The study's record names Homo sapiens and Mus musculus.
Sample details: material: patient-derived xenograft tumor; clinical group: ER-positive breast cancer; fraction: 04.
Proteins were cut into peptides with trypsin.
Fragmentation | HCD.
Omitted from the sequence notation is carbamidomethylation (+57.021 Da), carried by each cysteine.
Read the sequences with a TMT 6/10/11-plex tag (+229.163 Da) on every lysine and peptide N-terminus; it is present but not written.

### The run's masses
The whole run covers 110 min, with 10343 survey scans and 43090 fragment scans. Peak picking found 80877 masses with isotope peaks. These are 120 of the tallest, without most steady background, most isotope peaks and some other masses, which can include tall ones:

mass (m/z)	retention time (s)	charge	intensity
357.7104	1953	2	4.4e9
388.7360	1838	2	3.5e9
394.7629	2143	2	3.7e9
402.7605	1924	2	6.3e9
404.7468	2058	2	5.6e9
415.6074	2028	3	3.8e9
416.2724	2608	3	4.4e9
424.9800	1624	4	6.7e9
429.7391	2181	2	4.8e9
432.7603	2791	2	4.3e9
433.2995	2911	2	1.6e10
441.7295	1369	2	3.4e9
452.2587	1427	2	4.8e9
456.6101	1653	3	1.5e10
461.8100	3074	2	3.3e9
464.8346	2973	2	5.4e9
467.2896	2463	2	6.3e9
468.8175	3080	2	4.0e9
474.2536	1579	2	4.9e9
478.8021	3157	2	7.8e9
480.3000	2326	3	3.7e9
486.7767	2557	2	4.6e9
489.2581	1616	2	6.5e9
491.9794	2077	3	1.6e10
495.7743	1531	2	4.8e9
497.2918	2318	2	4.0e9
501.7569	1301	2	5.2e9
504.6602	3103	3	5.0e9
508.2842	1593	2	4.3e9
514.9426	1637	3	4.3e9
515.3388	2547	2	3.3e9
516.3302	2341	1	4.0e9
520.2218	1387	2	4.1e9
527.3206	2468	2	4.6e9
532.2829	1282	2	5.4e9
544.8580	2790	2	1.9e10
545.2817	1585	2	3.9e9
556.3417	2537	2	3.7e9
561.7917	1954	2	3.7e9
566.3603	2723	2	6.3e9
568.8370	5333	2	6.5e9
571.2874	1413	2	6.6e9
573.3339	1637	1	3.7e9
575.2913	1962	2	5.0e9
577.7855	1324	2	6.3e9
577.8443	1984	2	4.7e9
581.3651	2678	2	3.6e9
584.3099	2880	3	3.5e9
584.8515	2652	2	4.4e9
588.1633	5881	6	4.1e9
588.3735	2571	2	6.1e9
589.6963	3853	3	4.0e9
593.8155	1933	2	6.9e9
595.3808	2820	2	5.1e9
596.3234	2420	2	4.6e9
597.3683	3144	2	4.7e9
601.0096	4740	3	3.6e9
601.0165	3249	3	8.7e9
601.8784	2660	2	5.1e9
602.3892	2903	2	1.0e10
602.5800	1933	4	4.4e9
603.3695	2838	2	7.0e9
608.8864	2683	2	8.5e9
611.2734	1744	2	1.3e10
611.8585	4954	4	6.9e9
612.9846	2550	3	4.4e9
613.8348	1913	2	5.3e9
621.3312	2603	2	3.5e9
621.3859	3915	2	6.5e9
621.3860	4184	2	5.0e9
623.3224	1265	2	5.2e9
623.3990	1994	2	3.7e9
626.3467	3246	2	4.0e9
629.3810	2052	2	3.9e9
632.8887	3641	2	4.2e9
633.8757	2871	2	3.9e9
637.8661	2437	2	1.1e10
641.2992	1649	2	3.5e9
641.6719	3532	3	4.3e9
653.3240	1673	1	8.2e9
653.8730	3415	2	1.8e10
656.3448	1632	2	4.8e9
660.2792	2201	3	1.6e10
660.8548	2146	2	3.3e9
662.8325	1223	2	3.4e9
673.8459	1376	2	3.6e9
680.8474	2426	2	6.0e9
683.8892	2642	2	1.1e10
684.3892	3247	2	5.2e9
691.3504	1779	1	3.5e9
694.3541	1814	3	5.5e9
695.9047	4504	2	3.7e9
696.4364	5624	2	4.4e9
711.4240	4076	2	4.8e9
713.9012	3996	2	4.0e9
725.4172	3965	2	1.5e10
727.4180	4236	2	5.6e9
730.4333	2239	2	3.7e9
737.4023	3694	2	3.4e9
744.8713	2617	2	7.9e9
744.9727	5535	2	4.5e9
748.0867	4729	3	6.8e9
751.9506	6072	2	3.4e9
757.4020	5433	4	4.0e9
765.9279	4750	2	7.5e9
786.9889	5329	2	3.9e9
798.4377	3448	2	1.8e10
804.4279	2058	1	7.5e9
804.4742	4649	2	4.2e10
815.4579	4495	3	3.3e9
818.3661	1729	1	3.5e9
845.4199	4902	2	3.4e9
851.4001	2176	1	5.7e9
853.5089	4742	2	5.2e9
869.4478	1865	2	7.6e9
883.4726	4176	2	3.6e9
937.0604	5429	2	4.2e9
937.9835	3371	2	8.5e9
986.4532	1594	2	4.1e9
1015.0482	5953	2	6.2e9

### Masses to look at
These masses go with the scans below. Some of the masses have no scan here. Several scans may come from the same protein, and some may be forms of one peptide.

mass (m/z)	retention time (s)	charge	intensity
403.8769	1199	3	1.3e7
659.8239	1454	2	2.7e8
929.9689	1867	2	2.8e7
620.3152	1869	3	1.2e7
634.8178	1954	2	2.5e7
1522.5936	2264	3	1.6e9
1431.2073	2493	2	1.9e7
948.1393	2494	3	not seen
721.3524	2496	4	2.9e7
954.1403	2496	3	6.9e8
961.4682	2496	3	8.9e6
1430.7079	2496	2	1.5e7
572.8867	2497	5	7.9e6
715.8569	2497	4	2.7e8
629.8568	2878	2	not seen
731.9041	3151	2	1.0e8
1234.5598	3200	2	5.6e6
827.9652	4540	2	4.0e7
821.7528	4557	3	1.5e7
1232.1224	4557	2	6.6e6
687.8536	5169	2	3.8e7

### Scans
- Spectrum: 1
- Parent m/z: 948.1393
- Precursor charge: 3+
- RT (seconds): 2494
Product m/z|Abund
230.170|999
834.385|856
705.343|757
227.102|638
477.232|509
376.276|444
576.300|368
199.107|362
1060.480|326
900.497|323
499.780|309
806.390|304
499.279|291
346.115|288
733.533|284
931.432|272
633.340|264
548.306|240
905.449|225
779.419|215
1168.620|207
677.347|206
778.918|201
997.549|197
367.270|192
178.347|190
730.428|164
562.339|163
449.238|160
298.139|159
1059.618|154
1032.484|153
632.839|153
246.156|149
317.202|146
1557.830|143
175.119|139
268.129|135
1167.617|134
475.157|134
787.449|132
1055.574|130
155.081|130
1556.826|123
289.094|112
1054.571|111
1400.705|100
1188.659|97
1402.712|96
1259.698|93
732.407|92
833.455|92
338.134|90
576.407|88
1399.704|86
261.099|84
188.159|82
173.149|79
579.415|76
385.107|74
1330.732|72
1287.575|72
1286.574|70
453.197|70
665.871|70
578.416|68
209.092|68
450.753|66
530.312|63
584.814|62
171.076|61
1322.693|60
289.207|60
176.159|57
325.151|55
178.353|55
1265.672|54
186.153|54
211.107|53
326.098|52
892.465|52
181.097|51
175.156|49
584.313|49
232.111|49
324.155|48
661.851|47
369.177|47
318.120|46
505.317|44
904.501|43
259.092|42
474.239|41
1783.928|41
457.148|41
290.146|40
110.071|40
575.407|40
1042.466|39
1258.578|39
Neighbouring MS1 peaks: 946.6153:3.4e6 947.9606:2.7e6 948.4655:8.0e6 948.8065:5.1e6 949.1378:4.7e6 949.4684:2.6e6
Peptide matches: {"SCVEEPEPEPEAAEGD(-18.01)GDKK": "low", "SCVEEPEPEPEAAEGDGD(-18.01)KK": "low"}
Too few site-determining ions to place the modification firmly.
Protein: Hepatoma-derived growth factor (HDGF, P51858, Homo sapiens)
Interpreted peaks for the first candidate: whole tag 230.17; a1 289.21; internal-PEA 298.14; b1 317.20; internal-PEP 324.16; y2++ 367.27; internal-PEAA 369.18; y1 376.28; a2 449.24; internal-EPEP 453.20; b2 477.23; y6++ 530.31; a3 548.31; b3 576.30; y9++ 665.87; a4 677.35; b4 705.34; y2 733.53; y11++ 778.92; y11++ 13C 779.42; a5 806.39; b5 834.39; b6 931.43; a7 1032.48; b7-H2O 1042.47; y6 1059.62; b7 1060.48; y7 1188.66; a9 1258.58; y8 1259.70; b9 1286.57; b9 13C 1287.58; y9 1330.73; y11 1556.83; y11 13C 1557.83

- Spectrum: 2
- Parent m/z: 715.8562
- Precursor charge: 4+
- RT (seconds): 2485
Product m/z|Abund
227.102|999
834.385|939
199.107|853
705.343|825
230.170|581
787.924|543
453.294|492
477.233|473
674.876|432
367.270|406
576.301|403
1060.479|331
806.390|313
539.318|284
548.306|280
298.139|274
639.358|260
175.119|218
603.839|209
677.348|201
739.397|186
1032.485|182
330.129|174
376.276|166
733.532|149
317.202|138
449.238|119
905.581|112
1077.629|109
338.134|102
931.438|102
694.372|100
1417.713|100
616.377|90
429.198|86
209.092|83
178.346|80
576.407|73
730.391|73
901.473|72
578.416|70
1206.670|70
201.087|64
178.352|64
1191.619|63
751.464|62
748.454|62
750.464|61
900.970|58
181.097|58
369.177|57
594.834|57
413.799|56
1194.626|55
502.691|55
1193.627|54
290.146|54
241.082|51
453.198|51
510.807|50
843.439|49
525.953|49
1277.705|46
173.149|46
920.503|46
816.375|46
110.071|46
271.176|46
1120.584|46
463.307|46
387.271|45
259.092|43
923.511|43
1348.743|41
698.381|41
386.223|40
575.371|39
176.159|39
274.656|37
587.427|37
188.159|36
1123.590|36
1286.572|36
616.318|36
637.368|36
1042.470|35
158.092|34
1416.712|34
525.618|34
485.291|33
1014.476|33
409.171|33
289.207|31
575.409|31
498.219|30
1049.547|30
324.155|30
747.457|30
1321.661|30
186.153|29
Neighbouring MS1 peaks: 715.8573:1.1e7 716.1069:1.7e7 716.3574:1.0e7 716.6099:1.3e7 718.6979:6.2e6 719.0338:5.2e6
Peptide matches: {"SCVEEPEPEPEAAEGDGDKK": "very high"}
Protein: Hepatoma-derived growth factor (HDGF, P51858, Homo sapiens)
Interpreted peaks: internal-EP-CO 199.11; internal-EA 201.09; internal-EP-H2O 209.09; internal-EP 227.10; whole tag 230.17; internal-EE-H2O 241.08; internal-EE 259.09; a1 289.21; internal-PEA 298.14; b1 317.20; internal-PEP 324.16; y2++ 367.27; internal-PEAA 369.18; y1 376.28; a2 449.24; internal-EPEP 453.20; y4++ 453.29; b2 477.23; internal-PEAAE 498.22; y5++ 510.81; y11+++ 525.62; y11+++ 13C 525.95; y6++ 539.32; a3 548.31; b3 576.30; y7-H2O++ 594.83; y7++ 603.84; y8++ 639.36; y9++ 674.88; a4 677.35; b4 705.34; y10-H2O++ 730.39; y2 733.53; y10++ 739.40; y11++ 787.92; a5 806.39; b5-H2O 816.38; b5 834.39; y12-H2O++ 843.44; y13++ 900.97; y13++ 13C 901.47; y4 905.58; b6 931.44; a7 1032.49; b7-H2O 1042.47; b7 1060.48; y6 1077.63; y7 1206.67; y8 1277.71; b9 1286.57; y9 1348.74

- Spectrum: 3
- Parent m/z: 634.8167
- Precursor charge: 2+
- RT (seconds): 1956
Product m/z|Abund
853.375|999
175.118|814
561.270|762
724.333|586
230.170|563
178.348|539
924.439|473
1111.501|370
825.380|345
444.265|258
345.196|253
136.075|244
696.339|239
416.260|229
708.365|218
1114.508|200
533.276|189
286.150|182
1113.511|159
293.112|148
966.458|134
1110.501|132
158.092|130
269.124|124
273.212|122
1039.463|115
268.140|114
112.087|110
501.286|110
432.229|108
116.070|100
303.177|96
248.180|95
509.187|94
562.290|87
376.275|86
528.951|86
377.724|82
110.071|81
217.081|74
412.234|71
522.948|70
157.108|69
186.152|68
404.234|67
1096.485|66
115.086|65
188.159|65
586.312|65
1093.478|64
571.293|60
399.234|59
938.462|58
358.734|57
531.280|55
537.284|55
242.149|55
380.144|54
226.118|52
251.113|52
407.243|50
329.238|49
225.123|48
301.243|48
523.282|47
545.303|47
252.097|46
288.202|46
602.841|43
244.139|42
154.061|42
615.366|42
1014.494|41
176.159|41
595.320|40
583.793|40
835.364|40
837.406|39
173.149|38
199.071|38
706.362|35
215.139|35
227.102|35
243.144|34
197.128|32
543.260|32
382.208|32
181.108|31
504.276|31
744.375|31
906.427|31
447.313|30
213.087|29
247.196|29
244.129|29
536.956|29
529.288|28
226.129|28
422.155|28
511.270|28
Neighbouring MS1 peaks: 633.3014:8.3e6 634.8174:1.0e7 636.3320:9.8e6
Peptide matches: {"DSEYEIQR": "very high"}
Protein: Centromere protein C (CENPC, Q03188, Homo sapiens)
Interpreted peaks: imm(R-NH3) 112.09; imm(Y) 136.08; y1-H2O 157.11; y1-NH3 158.09; y1 175.12; internal-SE-H2O 199.07; internal-SE 217.08; whole tag 230.17; internal-IQ 242.15; y2-NH3 286.15; internal-EY 293.11; y2 303.18; b1 345.20; internal-SEY 380.14; y3-NH3 399.23; a2 404.23; y3 416.26; internal-EYE 422.16; b2 432.23; internal-SEYE 509.19; a3 533.28; b3-H2O 543.26; y4 545.30; b3 561.27; a4 696.34; y5 708.37; b4 724.33; a5 825.38; b5-H2O 835.36; y6 837.41; b5 853.38; y7-H2O 906.43; y7 924.44; a6 938.46; b6 966.46

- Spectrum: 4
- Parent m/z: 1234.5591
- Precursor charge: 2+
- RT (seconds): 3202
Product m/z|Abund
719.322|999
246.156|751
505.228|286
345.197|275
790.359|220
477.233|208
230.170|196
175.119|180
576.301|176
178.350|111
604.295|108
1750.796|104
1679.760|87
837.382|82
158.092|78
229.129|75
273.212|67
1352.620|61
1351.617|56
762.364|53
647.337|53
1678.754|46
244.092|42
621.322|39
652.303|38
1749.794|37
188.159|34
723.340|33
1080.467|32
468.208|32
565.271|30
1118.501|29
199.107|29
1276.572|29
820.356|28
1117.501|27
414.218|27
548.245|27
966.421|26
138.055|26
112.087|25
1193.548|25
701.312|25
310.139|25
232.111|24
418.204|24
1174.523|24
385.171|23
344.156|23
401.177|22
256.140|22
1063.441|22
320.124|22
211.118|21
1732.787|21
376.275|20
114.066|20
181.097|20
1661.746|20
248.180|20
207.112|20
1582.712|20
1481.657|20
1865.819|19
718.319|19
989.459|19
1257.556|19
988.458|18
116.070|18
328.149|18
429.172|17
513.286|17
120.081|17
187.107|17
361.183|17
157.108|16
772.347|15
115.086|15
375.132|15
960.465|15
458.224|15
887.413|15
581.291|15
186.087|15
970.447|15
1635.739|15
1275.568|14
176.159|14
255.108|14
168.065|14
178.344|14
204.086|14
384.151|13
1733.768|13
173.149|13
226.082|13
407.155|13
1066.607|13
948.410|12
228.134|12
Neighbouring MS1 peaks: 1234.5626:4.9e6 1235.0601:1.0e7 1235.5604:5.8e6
Peptide matches: {"DCVDAPTEGTLNENASFGDAR": "very high"}
Protein: Large neutral amino acids transporter small subunit 3 (Slc43a1, Q8BSM7, Mus musculus)
Interpreted peaks: imm(R-NH3) 112.09; imm(F) 120.08; y1-H2O 157.11; y1-NH3 158.09; y1 175.12; internal-PT-H2O 181.10; internal-NA 186.09; internal-PT 199.11; internal-NE-H2O 226.08; internal-LN 228.13; y2-NH3 229.13; whole tag 230.17; internal-NE 244.09; y2 246.16; internal-PTE-H2O 310.14; internal-FGD 320.12; internal-PTE 328.15; y3-NH3 344.16; b1 345.20; y3 361.18; internal-CVD 375.13; internal-DAPT 385.17; y4-NH3 401.18; internal-SFGD 407.16; y4 418.20; internal-NENA 429.17; internal-TLNE 458.22; a2 477.23; b2 505.23; y5-NH3 548.25; y5 565.27; a3 576.30; b3 604.30; y6 652.30; b4-H2O 701.31; b4 719.32; y7 723.34; a5 762.36; b5-H2O 772.35; b5 790.36; y8-NH3 820.36; y8 837.38; b6 887.41; y9-H2O 948.41; a7 960.47; y9 966.42; b7-H2O 970.45; b7 988.46; b7 13C 989.46; y10-NH3 1063.44; y10 1080.47; b8 1117.50; b8 13C 1118.50; b9 1174.52; y11 1193.55; b10-H2O 1257.56; b10 1275.57; y13 1351.62; y13 13C 1352.62; y16-NH3 1661.75; y16 1678.75; y16 13C 1679.76; y17-NH3 1732.79; y17 1749.79

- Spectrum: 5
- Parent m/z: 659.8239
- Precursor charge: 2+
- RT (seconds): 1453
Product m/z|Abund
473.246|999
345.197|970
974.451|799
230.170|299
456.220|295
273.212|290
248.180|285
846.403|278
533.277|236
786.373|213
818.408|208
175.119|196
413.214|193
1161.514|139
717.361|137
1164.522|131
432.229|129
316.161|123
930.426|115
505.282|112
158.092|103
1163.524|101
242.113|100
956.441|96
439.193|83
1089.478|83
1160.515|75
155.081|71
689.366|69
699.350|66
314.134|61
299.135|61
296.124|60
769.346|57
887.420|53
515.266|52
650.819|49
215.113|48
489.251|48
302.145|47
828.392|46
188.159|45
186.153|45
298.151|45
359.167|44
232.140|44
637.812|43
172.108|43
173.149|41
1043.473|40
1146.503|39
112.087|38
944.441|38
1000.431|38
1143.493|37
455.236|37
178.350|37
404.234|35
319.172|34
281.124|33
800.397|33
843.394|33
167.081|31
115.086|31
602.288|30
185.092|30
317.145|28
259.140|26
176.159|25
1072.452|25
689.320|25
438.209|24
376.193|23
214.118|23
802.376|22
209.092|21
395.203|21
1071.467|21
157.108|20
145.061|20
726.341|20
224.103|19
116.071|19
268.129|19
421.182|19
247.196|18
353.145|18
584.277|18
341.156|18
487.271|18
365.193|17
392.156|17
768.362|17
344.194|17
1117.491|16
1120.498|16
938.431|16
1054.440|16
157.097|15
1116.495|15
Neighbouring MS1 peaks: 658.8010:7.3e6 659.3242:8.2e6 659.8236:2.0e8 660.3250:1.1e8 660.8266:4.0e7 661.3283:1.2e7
Peptide matches: {"N(+0.98)STPSEPGSGR": "very high"}
Protein: Hepatoma-derived growth factor (HDGF, P51858, Homo sapiens)
Interpreted peaks: imm(R-NH3) 112.09; internal-GS 145.06; internal-PG 155.08; internal-PS-CO 157.10; y1-H2O 157.11; y1-NH3 158.09; internal-PS-H2O 167.08; y1 175.12; internal-PS 185.09; y2-NH3 215.11; internal-PGS-H2O 224.10; whole tag 230.17; y2 232.14; internal-PGS 242.11; internal-PSE-H2O 296.12; internal-PGSG 299.14; y3-NH3 302.15; internal-PSE 314.13; y3 319.17; b1 345.20; y4-NH3 359.17; y4 376.19; a2 404.23; b2 432.23; y5-H2O 455.24; y5-NH3 456.22; y5 473.25; a3 505.28; b3-H2O 515.27; b3 533.28; y6-H2O 584.28; y6 602.29; p-H2O++ 650.82; y7 689.32; a5 689.37; b5-H2O 699.35; b5 717.36; y8-H2O 768.36; y8-NH3 769.35; y8 786.37; a6 818.41; b6-H2O 828.39; b6 846.40; y9 887.42; y10-H2O 956.44; y10 974.45

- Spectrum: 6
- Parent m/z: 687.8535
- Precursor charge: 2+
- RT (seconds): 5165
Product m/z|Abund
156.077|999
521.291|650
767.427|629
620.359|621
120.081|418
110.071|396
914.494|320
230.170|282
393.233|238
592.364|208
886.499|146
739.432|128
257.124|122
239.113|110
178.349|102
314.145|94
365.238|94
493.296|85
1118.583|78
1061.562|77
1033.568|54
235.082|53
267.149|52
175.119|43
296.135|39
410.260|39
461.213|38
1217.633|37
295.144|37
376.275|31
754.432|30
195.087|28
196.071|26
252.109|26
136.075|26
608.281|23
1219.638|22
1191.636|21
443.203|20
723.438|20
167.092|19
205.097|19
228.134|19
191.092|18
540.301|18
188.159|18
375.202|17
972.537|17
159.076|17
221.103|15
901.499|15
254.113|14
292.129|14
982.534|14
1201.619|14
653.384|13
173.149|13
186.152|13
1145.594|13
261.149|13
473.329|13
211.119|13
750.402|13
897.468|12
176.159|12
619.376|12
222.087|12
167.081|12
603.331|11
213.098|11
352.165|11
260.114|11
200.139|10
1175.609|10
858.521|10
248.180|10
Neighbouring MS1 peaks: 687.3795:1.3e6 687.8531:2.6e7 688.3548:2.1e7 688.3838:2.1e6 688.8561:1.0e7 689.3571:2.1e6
Peptide matches: {"YQVFFFGTH": "very high"}
Protein: Hepatoma-derived growth factor (HDGF, P51858, Homo sapiens) (or a close relative)
Interpreted peaks: imm(H) 110.07; imm(F) 120.08; imm(Y) 136.08; y1 156.08; internal-GT 159.08; internal-QV-CO 200.14; internal-FG 205.10; internal-QV 228.13; whole tag 230.17; y2-H2O 239.11; y2 257.12; internal-FF-CO 267.15; internal-FF 295.14; y3-H2O 296.14; y3 314.15; internal-FFG 352.17; a1 365.24; internal-QVF 375.20; b1 393.23; y4-H2O 443.20; y4 461.21; a2 493.30; b2 521.29; a3 592.36; b3-NH3 603.33; y5 608.28; b3 620.36; a4 739.43; b4-NH3 750.40; b4 767.43; a5 886.50; b5-NH3 897.47; b5 914.49; a6 1033.57; b6 1061.56; b7 1118.58; a8 1191.64; b8-H2O 1201.62; b8 1219.64

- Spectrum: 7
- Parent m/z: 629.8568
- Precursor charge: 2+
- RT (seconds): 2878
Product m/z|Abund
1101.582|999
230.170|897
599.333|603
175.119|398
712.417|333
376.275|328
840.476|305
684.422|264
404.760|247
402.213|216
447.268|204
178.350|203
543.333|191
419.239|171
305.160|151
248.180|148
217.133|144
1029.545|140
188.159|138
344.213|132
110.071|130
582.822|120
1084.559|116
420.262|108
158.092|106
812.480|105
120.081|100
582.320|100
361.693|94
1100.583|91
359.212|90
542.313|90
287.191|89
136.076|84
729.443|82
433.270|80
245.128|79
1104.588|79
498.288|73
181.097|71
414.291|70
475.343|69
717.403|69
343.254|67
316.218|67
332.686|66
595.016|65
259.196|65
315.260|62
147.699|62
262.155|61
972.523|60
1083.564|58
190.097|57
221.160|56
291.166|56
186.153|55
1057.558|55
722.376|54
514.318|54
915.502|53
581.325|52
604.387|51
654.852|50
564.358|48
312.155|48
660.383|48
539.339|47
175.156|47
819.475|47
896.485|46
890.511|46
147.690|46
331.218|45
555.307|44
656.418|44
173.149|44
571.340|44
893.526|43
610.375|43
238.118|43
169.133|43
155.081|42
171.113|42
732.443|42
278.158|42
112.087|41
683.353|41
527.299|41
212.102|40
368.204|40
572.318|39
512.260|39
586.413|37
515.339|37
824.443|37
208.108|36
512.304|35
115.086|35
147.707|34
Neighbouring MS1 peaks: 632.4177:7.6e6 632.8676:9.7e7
Peptide matches: {"GGPTGLQPFR": "very high"}
Protein: Kelch repeat and BTB domain-containing protein 11 (KBTBD11, O94819, Homo sapiens)
Interpreted peaks: imm(R-NH3) 112.09; imm(F) 120.08; y1-NH3 158.09; y1 175.12; whole tag 230.17; a1 259.20; b1 287.19; y2-NH3 305.16; a2 316.22; b2 344.21; y3-NH3 402.21; y3 419.24; a4 514.32; b4 542.31; a5 571.34; b5-H2O 581.33; b5 599.33; y5 660.38; a6 684.42; b6 712.42; y6 717.40; a7 812.48; b7 840.48; y8 915.50; y9 972.52

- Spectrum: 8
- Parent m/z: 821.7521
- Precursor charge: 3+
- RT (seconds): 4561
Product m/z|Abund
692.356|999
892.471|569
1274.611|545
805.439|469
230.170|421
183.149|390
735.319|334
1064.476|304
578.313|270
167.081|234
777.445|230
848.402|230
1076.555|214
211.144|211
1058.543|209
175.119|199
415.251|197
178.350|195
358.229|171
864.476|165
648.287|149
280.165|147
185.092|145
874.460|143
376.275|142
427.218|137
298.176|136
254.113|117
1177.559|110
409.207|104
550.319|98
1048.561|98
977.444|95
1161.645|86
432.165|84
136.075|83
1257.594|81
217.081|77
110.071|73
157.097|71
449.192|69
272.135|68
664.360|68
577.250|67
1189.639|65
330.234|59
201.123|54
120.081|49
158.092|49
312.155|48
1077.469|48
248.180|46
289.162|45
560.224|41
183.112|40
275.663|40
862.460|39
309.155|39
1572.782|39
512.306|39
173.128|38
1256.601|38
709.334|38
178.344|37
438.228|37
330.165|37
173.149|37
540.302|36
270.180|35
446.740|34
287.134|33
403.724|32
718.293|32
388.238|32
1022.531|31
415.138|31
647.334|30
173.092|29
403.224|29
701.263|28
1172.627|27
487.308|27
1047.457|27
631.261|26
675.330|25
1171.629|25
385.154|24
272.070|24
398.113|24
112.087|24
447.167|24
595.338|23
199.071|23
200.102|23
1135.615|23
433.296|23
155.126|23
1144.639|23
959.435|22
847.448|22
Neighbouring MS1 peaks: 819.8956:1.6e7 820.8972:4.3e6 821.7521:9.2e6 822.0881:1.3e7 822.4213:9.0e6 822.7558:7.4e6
Peptide matches: {"QGYNLSPSIPLSEISAQCNR": "very high"}
Protein: Coagulation factor XIII B chain (F13b, Q07968, Mus musculus)
Interpreted peaks: imm(R-NH3) 112.09; imm(Y) 136.08; internal-SP-CO 157.10; y1-NH3 158.09; internal-SP-H2O 167.08; internal-LS-CO 173.13; y1 175.12; internal-LS-H2O 183.11; internal-IP-CO 183.15; internal-SP 185.09; internal-SE-H2O 199.07; internal-AQ 200.10; internal-LS 201.12; internal-IP 211.14; internal-SE 217.08; whole tag 230.17; y2-NH3 272.14; internal-LSP-H2O 280.17; internal-SAQ 287.13; y2 289.16; internal-LSP 298.18; internal-LSE-H2O 312.16; internal-LSE 330.17; a1 330.23; b1 358.23; b2 415.25; internal-PLSE 427.22; y3-NH3 432.17; internal-SAQC 447.17; y3 449.19; internal-PLSEI 540.30; a3 550.32; y4-NH3 560.22; y4 577.25; b3 578.31; y5-NH3 631.26; y5 648.29; a4 664.36; b4-NH3 675.33; b4 692.36; y6-NH3 718.29; y6 735.32; a5 777.45; b5 805.44; y7 848.40; a6 864.48; b6-H2O 874.46; b6 892.47; y8-H2O 959.44; y8 977.44; y9-NH3 1047.46; a8 1048.56; b8-H2O 1058.54; y9 1064.48; b8 1076.56; a9 1161.65; b9-H2O 1171.63; b9-H2O 13C 1172.63; y10 1177.56; b9 1189.64; y11-H2O 1256.60; y11-NH3 1257.59; y11 1274.61

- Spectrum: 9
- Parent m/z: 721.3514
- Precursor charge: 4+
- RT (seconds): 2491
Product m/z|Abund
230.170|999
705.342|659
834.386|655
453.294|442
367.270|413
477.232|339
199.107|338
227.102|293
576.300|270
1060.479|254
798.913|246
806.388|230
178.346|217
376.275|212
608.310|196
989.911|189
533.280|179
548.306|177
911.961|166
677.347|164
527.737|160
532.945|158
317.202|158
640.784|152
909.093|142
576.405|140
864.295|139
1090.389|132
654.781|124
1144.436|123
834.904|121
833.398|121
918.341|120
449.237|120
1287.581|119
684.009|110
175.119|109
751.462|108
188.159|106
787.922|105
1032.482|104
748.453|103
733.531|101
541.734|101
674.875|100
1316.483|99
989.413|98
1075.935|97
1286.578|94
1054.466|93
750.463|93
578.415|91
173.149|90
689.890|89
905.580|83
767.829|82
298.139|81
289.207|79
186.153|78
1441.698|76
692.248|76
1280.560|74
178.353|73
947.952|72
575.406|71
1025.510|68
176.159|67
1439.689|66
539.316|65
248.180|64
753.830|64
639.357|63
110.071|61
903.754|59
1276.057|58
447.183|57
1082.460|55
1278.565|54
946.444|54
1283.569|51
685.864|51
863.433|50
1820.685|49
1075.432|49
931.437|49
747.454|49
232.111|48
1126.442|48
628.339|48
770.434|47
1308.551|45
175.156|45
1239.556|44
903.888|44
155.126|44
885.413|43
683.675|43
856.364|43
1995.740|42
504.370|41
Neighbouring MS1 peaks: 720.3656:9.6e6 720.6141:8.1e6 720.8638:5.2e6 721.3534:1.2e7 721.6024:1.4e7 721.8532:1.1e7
Relative to scan 2, the neutral mass is about 21.98 Da heavier. Shared peaks include that scan's y2, y2++, y4, y4++, y6++, y8++, y9++ and y11++. Shifted by that mass, divided by the ion's charge: scan 2's b9 to 1308.55, y13++ to 911.96.
Peptide matches: {"SCVEEPEPEPEAAEGDGDKK with a sodium ion in place of a proton (+21.982 Da); the site is not settled": "high"}
Protein: Hepatoma-derived growth factor (HDGF, P51858, Homo sapiens)
Interpreted peaks: whole tag 230.17; a1 289.21; internal-PEA 298.14; b1 317.20; y2++ 367.27; y1 376.28; a2 449.24; y4++ 453.29; b2 477.23; y6++ 539.32; a3 548.31; b3 576.30; y13+++ 608.31; y8++ 639.36; y9++ 674.88; a4 677.35; y15+++ 683.68; b4 705.34; y2 733.53; y11++ 787.92; a5 806.39; b5 834.39; y12++ 863.43; y4 905.58; y13++ 911.96; b6 931.44; a7 1032.48; b7 1060.48; a9 1280.56; b9 1308.55; p++ 1441.70

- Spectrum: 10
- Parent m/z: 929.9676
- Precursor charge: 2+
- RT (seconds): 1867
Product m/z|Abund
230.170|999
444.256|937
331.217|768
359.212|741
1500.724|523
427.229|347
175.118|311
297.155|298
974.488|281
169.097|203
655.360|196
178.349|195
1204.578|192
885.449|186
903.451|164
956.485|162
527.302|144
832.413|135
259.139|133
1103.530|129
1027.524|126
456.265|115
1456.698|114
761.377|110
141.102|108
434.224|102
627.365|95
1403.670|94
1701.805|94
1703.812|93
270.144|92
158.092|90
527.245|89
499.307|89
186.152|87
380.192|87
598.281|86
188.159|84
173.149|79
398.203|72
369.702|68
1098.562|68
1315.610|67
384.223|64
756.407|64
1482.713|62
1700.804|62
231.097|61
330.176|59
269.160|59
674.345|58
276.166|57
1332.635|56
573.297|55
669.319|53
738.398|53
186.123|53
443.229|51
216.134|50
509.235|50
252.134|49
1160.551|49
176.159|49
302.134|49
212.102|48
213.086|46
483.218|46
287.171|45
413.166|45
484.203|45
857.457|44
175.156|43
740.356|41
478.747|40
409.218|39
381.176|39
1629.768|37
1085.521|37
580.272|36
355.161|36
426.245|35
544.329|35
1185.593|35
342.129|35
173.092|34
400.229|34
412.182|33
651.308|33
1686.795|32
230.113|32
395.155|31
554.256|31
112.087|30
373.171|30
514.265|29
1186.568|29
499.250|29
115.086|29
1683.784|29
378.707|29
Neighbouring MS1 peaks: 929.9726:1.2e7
Peptide matches: {"EPAQTEAAASTEPATR": "very high"}
Protein: ATP-dependent RNA helicase DDX51 (DDX51, Q8N8A6, Homo sapiens)
Interpreted peaks: imm(R-NH3) 112.09; internal-PA-CO 141.10; y1-NH3 158.09; internal-PA 169.10; internal-AT 173.09; y1 175.12; internal-QT-H2O 212.10; internal-TE-H2O 213.09; internal-QT 230.11; whole tag 230.17; internal-TE 231.10; internal-PAT-H2O 252.13; y2-NH3 259.14; internal-PAT 270.14; y2 276.17; internal-PAQ 297.16; internal-TEA 302.13; y3-NH3 330.18; a1 331.22; b1 359.21; internal-TEAA 373.17; internal-PAQT 398.20; y4-H2O 426.25; y4-NH3 427.23; y9-H2O++ 443.23; y4 444.26; b2 456.27; y10-H2O++ 478.75; a3 499.31; internal-PAQTE 527.25; b3 527.30; y5 573.30; internal-PAQTEA 598.28; a4 627.37; b4 655.36; y6 674.35; b5-H2O 738.40; b5 756.41; y7 761.38; y8 832.41; a6 857.46; b6 885.45; y9 903.45; b7 956.49; y10 974.49; b8 1027.52; y11-H2O 1085.52; b9 1098.56; y11 1103.53; b10 1185.59; y12-H2O 1186.57; y12 1204.58; y13-NH3 1315.61; y13 1332.64; y14 1403.67; y15-H2O 1482.71; y15 1500.72

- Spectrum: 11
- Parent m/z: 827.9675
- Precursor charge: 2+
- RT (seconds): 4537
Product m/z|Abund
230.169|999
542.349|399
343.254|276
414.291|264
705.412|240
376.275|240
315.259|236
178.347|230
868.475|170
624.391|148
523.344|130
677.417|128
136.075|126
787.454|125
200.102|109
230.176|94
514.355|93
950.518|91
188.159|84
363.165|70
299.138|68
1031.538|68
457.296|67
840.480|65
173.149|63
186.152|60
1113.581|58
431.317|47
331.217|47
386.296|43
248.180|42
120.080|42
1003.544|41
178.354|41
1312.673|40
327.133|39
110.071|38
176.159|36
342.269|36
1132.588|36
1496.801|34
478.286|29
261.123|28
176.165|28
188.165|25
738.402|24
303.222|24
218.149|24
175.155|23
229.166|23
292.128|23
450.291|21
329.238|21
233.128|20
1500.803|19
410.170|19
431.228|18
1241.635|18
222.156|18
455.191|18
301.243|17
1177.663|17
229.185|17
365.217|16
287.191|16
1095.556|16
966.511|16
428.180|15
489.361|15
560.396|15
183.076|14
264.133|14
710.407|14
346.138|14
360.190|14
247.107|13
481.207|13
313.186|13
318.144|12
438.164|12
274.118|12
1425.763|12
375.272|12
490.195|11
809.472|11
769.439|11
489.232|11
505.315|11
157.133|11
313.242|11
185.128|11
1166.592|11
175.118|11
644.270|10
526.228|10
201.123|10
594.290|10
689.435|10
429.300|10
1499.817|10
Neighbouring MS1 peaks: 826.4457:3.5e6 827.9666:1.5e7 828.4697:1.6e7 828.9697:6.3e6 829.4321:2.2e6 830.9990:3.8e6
Peptide matches: {"IAQYYYTFK": "very high"}
Protein: Coagulation factor XIII B chain (F13b, Q07968, Mus musculus)
Interpreted peaks: imm(F) 120.08; imm(Y) 136.08; internal-AQ 200.10; whole tag 230.17; internal-QY-CO 264.13; internal-QY 292.13; internal-YY-CO 299.14; a1 315.26; internal-YY 327.13; b1 343.25; internal-AQY 363.17; y1 376.28; a2 386.30; internal-YYT-H2O 410.17; b2 414.29; internal-YYT 428.18; internal-QYY 455.19; internal-YYY 490.20; a3 514.36; y2 523.34; internal-AQYY 526.23; b3 542.35; y3 624.39; a4 677.42; b4 705.41; y4-H2O 769.44; y4 787.45; a5 840.48; b5 868.48; y5 950.52; a6 1003.54; b6 1031.54; y6 1113.58; b7 1132.59; y7 1241.64; y8 1312.67

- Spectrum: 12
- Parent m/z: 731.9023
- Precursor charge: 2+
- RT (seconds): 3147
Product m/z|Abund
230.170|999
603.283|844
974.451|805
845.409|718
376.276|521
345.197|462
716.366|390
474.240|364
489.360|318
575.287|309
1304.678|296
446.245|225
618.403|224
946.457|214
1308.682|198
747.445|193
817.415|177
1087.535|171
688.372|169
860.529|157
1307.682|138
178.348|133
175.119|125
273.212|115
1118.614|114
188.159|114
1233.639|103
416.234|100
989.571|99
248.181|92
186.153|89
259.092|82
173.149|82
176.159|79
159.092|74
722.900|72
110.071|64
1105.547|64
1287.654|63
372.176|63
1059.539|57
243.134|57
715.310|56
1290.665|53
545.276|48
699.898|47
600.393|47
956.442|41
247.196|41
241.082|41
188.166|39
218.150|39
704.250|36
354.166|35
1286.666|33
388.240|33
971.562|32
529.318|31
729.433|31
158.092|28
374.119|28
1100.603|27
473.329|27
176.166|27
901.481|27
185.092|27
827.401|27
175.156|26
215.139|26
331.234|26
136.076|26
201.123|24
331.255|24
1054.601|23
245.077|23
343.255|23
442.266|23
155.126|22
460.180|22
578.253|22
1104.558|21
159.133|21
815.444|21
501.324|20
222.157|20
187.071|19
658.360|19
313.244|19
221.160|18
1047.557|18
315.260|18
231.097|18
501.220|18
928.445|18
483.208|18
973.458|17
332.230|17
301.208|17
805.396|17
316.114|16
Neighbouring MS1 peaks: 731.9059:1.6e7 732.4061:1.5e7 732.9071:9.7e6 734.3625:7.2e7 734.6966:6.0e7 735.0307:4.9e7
Peptide matches: {"DEELEEIK": "very high"}
Protein: Calcineurin B homologous protein 1 (CHP1, Q99653, Homo sapiens)
Interpreted peaks: internal-EL-CO 215.14; whole tag 230.17; internal-EE-CO 231.10; internal-EE-H2O 241.08; internal-EL 243.13; internal-EE 259.09; b1 345.20; internal-EEL-H2O 354.17; internal-EEL 372.18; y1 376.28; a2 446.25; b2 474.24; y2 489.36; internal-EELE 501.22; a3 575.29; y3-H2O 600.39; b3 603.28; y3 618.40; a4 688.37; b4 716.37; p-H2O++ 722.90; y4-H2O 729.43; y4 747.45; a5 817.42; b5-H2O 827.40; b5 845.41; y5 860.53; a6 946.46; b6-H2O 956.44; y6-H2O 971.56; b6 974.45; y6 989.57; a7 1059.54; b7 1087.54; y7-H2O 1100.60; y7 1118.61

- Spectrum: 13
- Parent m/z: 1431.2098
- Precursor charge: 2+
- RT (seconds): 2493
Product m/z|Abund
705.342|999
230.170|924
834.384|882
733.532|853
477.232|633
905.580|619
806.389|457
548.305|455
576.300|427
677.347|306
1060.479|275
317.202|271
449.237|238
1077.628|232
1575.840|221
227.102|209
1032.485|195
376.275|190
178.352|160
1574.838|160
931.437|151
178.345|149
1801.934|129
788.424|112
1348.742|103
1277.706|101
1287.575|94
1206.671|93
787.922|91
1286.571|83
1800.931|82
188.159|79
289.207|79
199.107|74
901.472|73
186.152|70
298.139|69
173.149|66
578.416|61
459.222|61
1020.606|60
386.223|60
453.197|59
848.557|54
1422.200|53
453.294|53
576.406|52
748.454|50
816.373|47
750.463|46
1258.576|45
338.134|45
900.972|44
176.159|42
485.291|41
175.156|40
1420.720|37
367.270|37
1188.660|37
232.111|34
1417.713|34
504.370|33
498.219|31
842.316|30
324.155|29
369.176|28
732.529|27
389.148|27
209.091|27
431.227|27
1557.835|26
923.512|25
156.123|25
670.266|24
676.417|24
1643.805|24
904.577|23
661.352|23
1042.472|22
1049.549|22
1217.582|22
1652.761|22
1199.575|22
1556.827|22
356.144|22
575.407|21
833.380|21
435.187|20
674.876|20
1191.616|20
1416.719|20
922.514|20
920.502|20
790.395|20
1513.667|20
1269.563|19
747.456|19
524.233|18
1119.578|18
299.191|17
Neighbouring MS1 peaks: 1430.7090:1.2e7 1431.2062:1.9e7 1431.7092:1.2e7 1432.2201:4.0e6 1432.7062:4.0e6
Peptide matches: {"SCVEEPEPEPEAAEGDGDKK at M+1": "very high"}
Protein: Hepatoma-derived growth factor (HDGF, P51858, Homo sapiens)
Interpreted peaks: internal-EP-CO 199.11; internal-EP-H2O 209.09; internal-EP 227.10; whole tag 230.17; a1 289.21; internal-PEA 298.14; b1 317.20; internal-PEP 324.16; internal-EEP-H2O 338.13; internal-EEP 356.14; internal-PEAA 369.18; y1 376.28; internal-CVE 389.15; a2 449.24; internal-EPEP 453.20; b2-H2O 459.22; b2 477.23; internal-PEAAE 498.22; internal-PEPEA 524.23; a3 548.31; b3 576.30; a4 677.35; b4 705.34; y2 733.53; y11++ 787.92; y11++ 13C 788.42; a5 806.39; b5-H2O 816.37; b5 834.38; y3 848.56; y13++ 900.97; y13++ 13C 901.47; y4 905.58; b6 931.44; y5 1020.61; a7 1032.49; b7-H2O 1042.47; b7 1060.48; y6 1077.63; y7-H2O 1188.66; y7 1206.67; a9 1258.58; y8 1277.71; b9 1286.57; b9 13C 1287.58; y9 1348.74; p-NH3++ 1422.20; y11-H2O 1556.83; y11-H2O 13C 1557.84; y11 1574.84; y11 13C 1575.84; y13 1800.93; y13 13C 1801.93

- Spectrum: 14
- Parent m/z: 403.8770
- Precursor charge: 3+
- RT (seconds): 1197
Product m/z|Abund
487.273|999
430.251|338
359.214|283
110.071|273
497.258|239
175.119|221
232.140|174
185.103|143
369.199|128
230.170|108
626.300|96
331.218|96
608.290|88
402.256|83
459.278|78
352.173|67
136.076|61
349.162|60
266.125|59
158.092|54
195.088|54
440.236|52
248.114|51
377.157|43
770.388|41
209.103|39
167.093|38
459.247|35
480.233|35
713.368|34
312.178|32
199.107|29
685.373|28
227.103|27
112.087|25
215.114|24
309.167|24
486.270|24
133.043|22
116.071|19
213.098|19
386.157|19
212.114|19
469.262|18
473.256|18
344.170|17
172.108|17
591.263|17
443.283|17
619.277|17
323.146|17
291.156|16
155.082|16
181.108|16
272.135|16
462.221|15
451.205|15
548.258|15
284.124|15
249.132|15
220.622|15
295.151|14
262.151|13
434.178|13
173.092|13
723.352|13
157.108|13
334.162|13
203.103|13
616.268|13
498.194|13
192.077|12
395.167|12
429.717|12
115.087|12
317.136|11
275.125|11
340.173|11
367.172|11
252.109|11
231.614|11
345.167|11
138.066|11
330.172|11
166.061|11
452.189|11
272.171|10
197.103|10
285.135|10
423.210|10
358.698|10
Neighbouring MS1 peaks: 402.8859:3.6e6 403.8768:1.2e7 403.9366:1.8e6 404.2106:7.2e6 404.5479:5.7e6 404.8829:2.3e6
Peptide matches: {"EAGPEGAHGR": "very high"}
Protein: Alpha-taxilin (Txlna, Q6PAM1, Mus musculus)
Interpreted peaks: imm(H) 110.07; imm(R-NH3) 112.09; internal-GP 155.08; y1-H2O 157.11; y1-NH3 158.09; internal-HG-CO 167.09; y1 175.12; internal-AH-CO 181.11; y3++ 185.10; internal-HG 195.09; internal-PE-CO 199.11; internal-AH 209.10; y2-NH3 215.11; y4++ 220.62; internal-PE 227.10; whole tag 230.17; y2 232.14; y5++ 249.13; internal-GAH 266.13; internal-GPE 284.12; internal-GAHG 323.15; a1 331.22; y3-NH3 352.17; b1 359.21; y3 369.20; internal-EGAH 395.17; a2 402.26; y4-NH3 423.21; b2 430.25; y4 440.24; a3 459.28; b3-H2O 469.26; y5-NH3 480.23; b3 487.27; y5 497.26; y6-H2O 608.29; y6 626.30; a5 685.37; b5 713.37; y7 723.35; b6 770.39

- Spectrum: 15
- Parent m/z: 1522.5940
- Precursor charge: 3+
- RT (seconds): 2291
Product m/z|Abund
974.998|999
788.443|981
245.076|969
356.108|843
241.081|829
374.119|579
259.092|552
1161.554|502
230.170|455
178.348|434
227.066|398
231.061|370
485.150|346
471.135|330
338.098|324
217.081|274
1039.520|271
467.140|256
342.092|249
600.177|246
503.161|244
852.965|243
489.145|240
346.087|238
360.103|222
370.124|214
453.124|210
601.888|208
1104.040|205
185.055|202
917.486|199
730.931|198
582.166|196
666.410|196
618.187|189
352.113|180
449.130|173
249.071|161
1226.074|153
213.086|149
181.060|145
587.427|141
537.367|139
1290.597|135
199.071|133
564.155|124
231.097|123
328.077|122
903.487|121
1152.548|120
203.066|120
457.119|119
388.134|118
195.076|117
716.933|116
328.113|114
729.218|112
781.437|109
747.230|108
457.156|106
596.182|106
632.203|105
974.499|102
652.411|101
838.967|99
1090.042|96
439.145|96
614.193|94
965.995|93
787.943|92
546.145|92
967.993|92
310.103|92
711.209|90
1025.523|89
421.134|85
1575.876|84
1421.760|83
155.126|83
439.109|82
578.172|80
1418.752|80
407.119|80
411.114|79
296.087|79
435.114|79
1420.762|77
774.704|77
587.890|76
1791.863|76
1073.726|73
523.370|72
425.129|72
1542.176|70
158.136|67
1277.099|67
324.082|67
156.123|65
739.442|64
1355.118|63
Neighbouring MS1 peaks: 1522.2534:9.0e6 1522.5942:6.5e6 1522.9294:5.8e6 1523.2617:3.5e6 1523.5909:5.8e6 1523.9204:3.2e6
Peptide matches: unidentified

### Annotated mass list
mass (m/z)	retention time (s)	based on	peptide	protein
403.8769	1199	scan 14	EAGPEGAHGR	Txlna
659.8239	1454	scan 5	N(+0.98)STPSEPGSGR	HDGF
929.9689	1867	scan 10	EPAQTEAAASTEPATR	DDX51
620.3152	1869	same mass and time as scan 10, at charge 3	EPAQTEAAASTEPATR	DDX51
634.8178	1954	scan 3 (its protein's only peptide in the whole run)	DSEYEIQR	CENPC (rests on one peptide)
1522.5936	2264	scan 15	unknown	-
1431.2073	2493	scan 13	SCVEEPEPEPEAAEGDGDKK at M+1	HDGF
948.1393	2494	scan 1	SCVEEPEPEPEAAEGD(-18.01)GDKK (site uncertain)	HDGF
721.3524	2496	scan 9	SCVEEPEPEPEAAEGDGDKK with a sodium ion in place of a proton (+21.982 Da); the site is not settled	HDGF
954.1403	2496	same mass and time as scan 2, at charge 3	SCVEEPEPEPEAAEGDGDKK	HDGF
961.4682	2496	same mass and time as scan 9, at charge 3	SCVEEPEPEPEAAEGDGDKK with a sodium ion in place of a proton (+21.982 Da) (unlocalised)	HDGF
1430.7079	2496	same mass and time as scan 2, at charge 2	SCVEEPEPEPEAAEGDGDKK	HDGF
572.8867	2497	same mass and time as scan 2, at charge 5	SCVEEPEPEPEAAEGDGDKK	HDGF
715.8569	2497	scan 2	SCVEEPEPEPEAAEGDGDKK	HDGF
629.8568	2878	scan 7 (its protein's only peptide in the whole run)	GGPTGLQPFR	KBTBD11 (rests on one peptide)
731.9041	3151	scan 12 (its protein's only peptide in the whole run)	DEELEEIK	CHP1 (rests on one peptide)
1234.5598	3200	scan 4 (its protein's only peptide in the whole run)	DCVDAPTEGTLNENASFGDAR	Slc43a1 (rests on one peptide)
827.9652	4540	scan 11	IAQYYYTFK	F13b
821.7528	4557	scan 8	QGYNLSPSIPLSEISAQCNR	F13b
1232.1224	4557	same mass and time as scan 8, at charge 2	QGYNLSPSIPLSEISAQCNR	F13b
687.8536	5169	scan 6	YQVFFFGTH	HDGF (or a close relative)

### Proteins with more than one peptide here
- Scans 1, 2, 5, 6, 9 and 13: 3 peptides of Hepatoma-derived growth factor (HDGF, P51858, Homo sapiens). These scans cover residues 45-53, 107-126 and 198-208 of its 240 residues. 1 of the peptides could also come from a close relative.
- Scans 8 and 11: 2 peptides of Coagulation factor XIII B chain (F13b, Q07968, Mus musculus). These scans cover residues 36-44 and 489-508 of its 669 residues.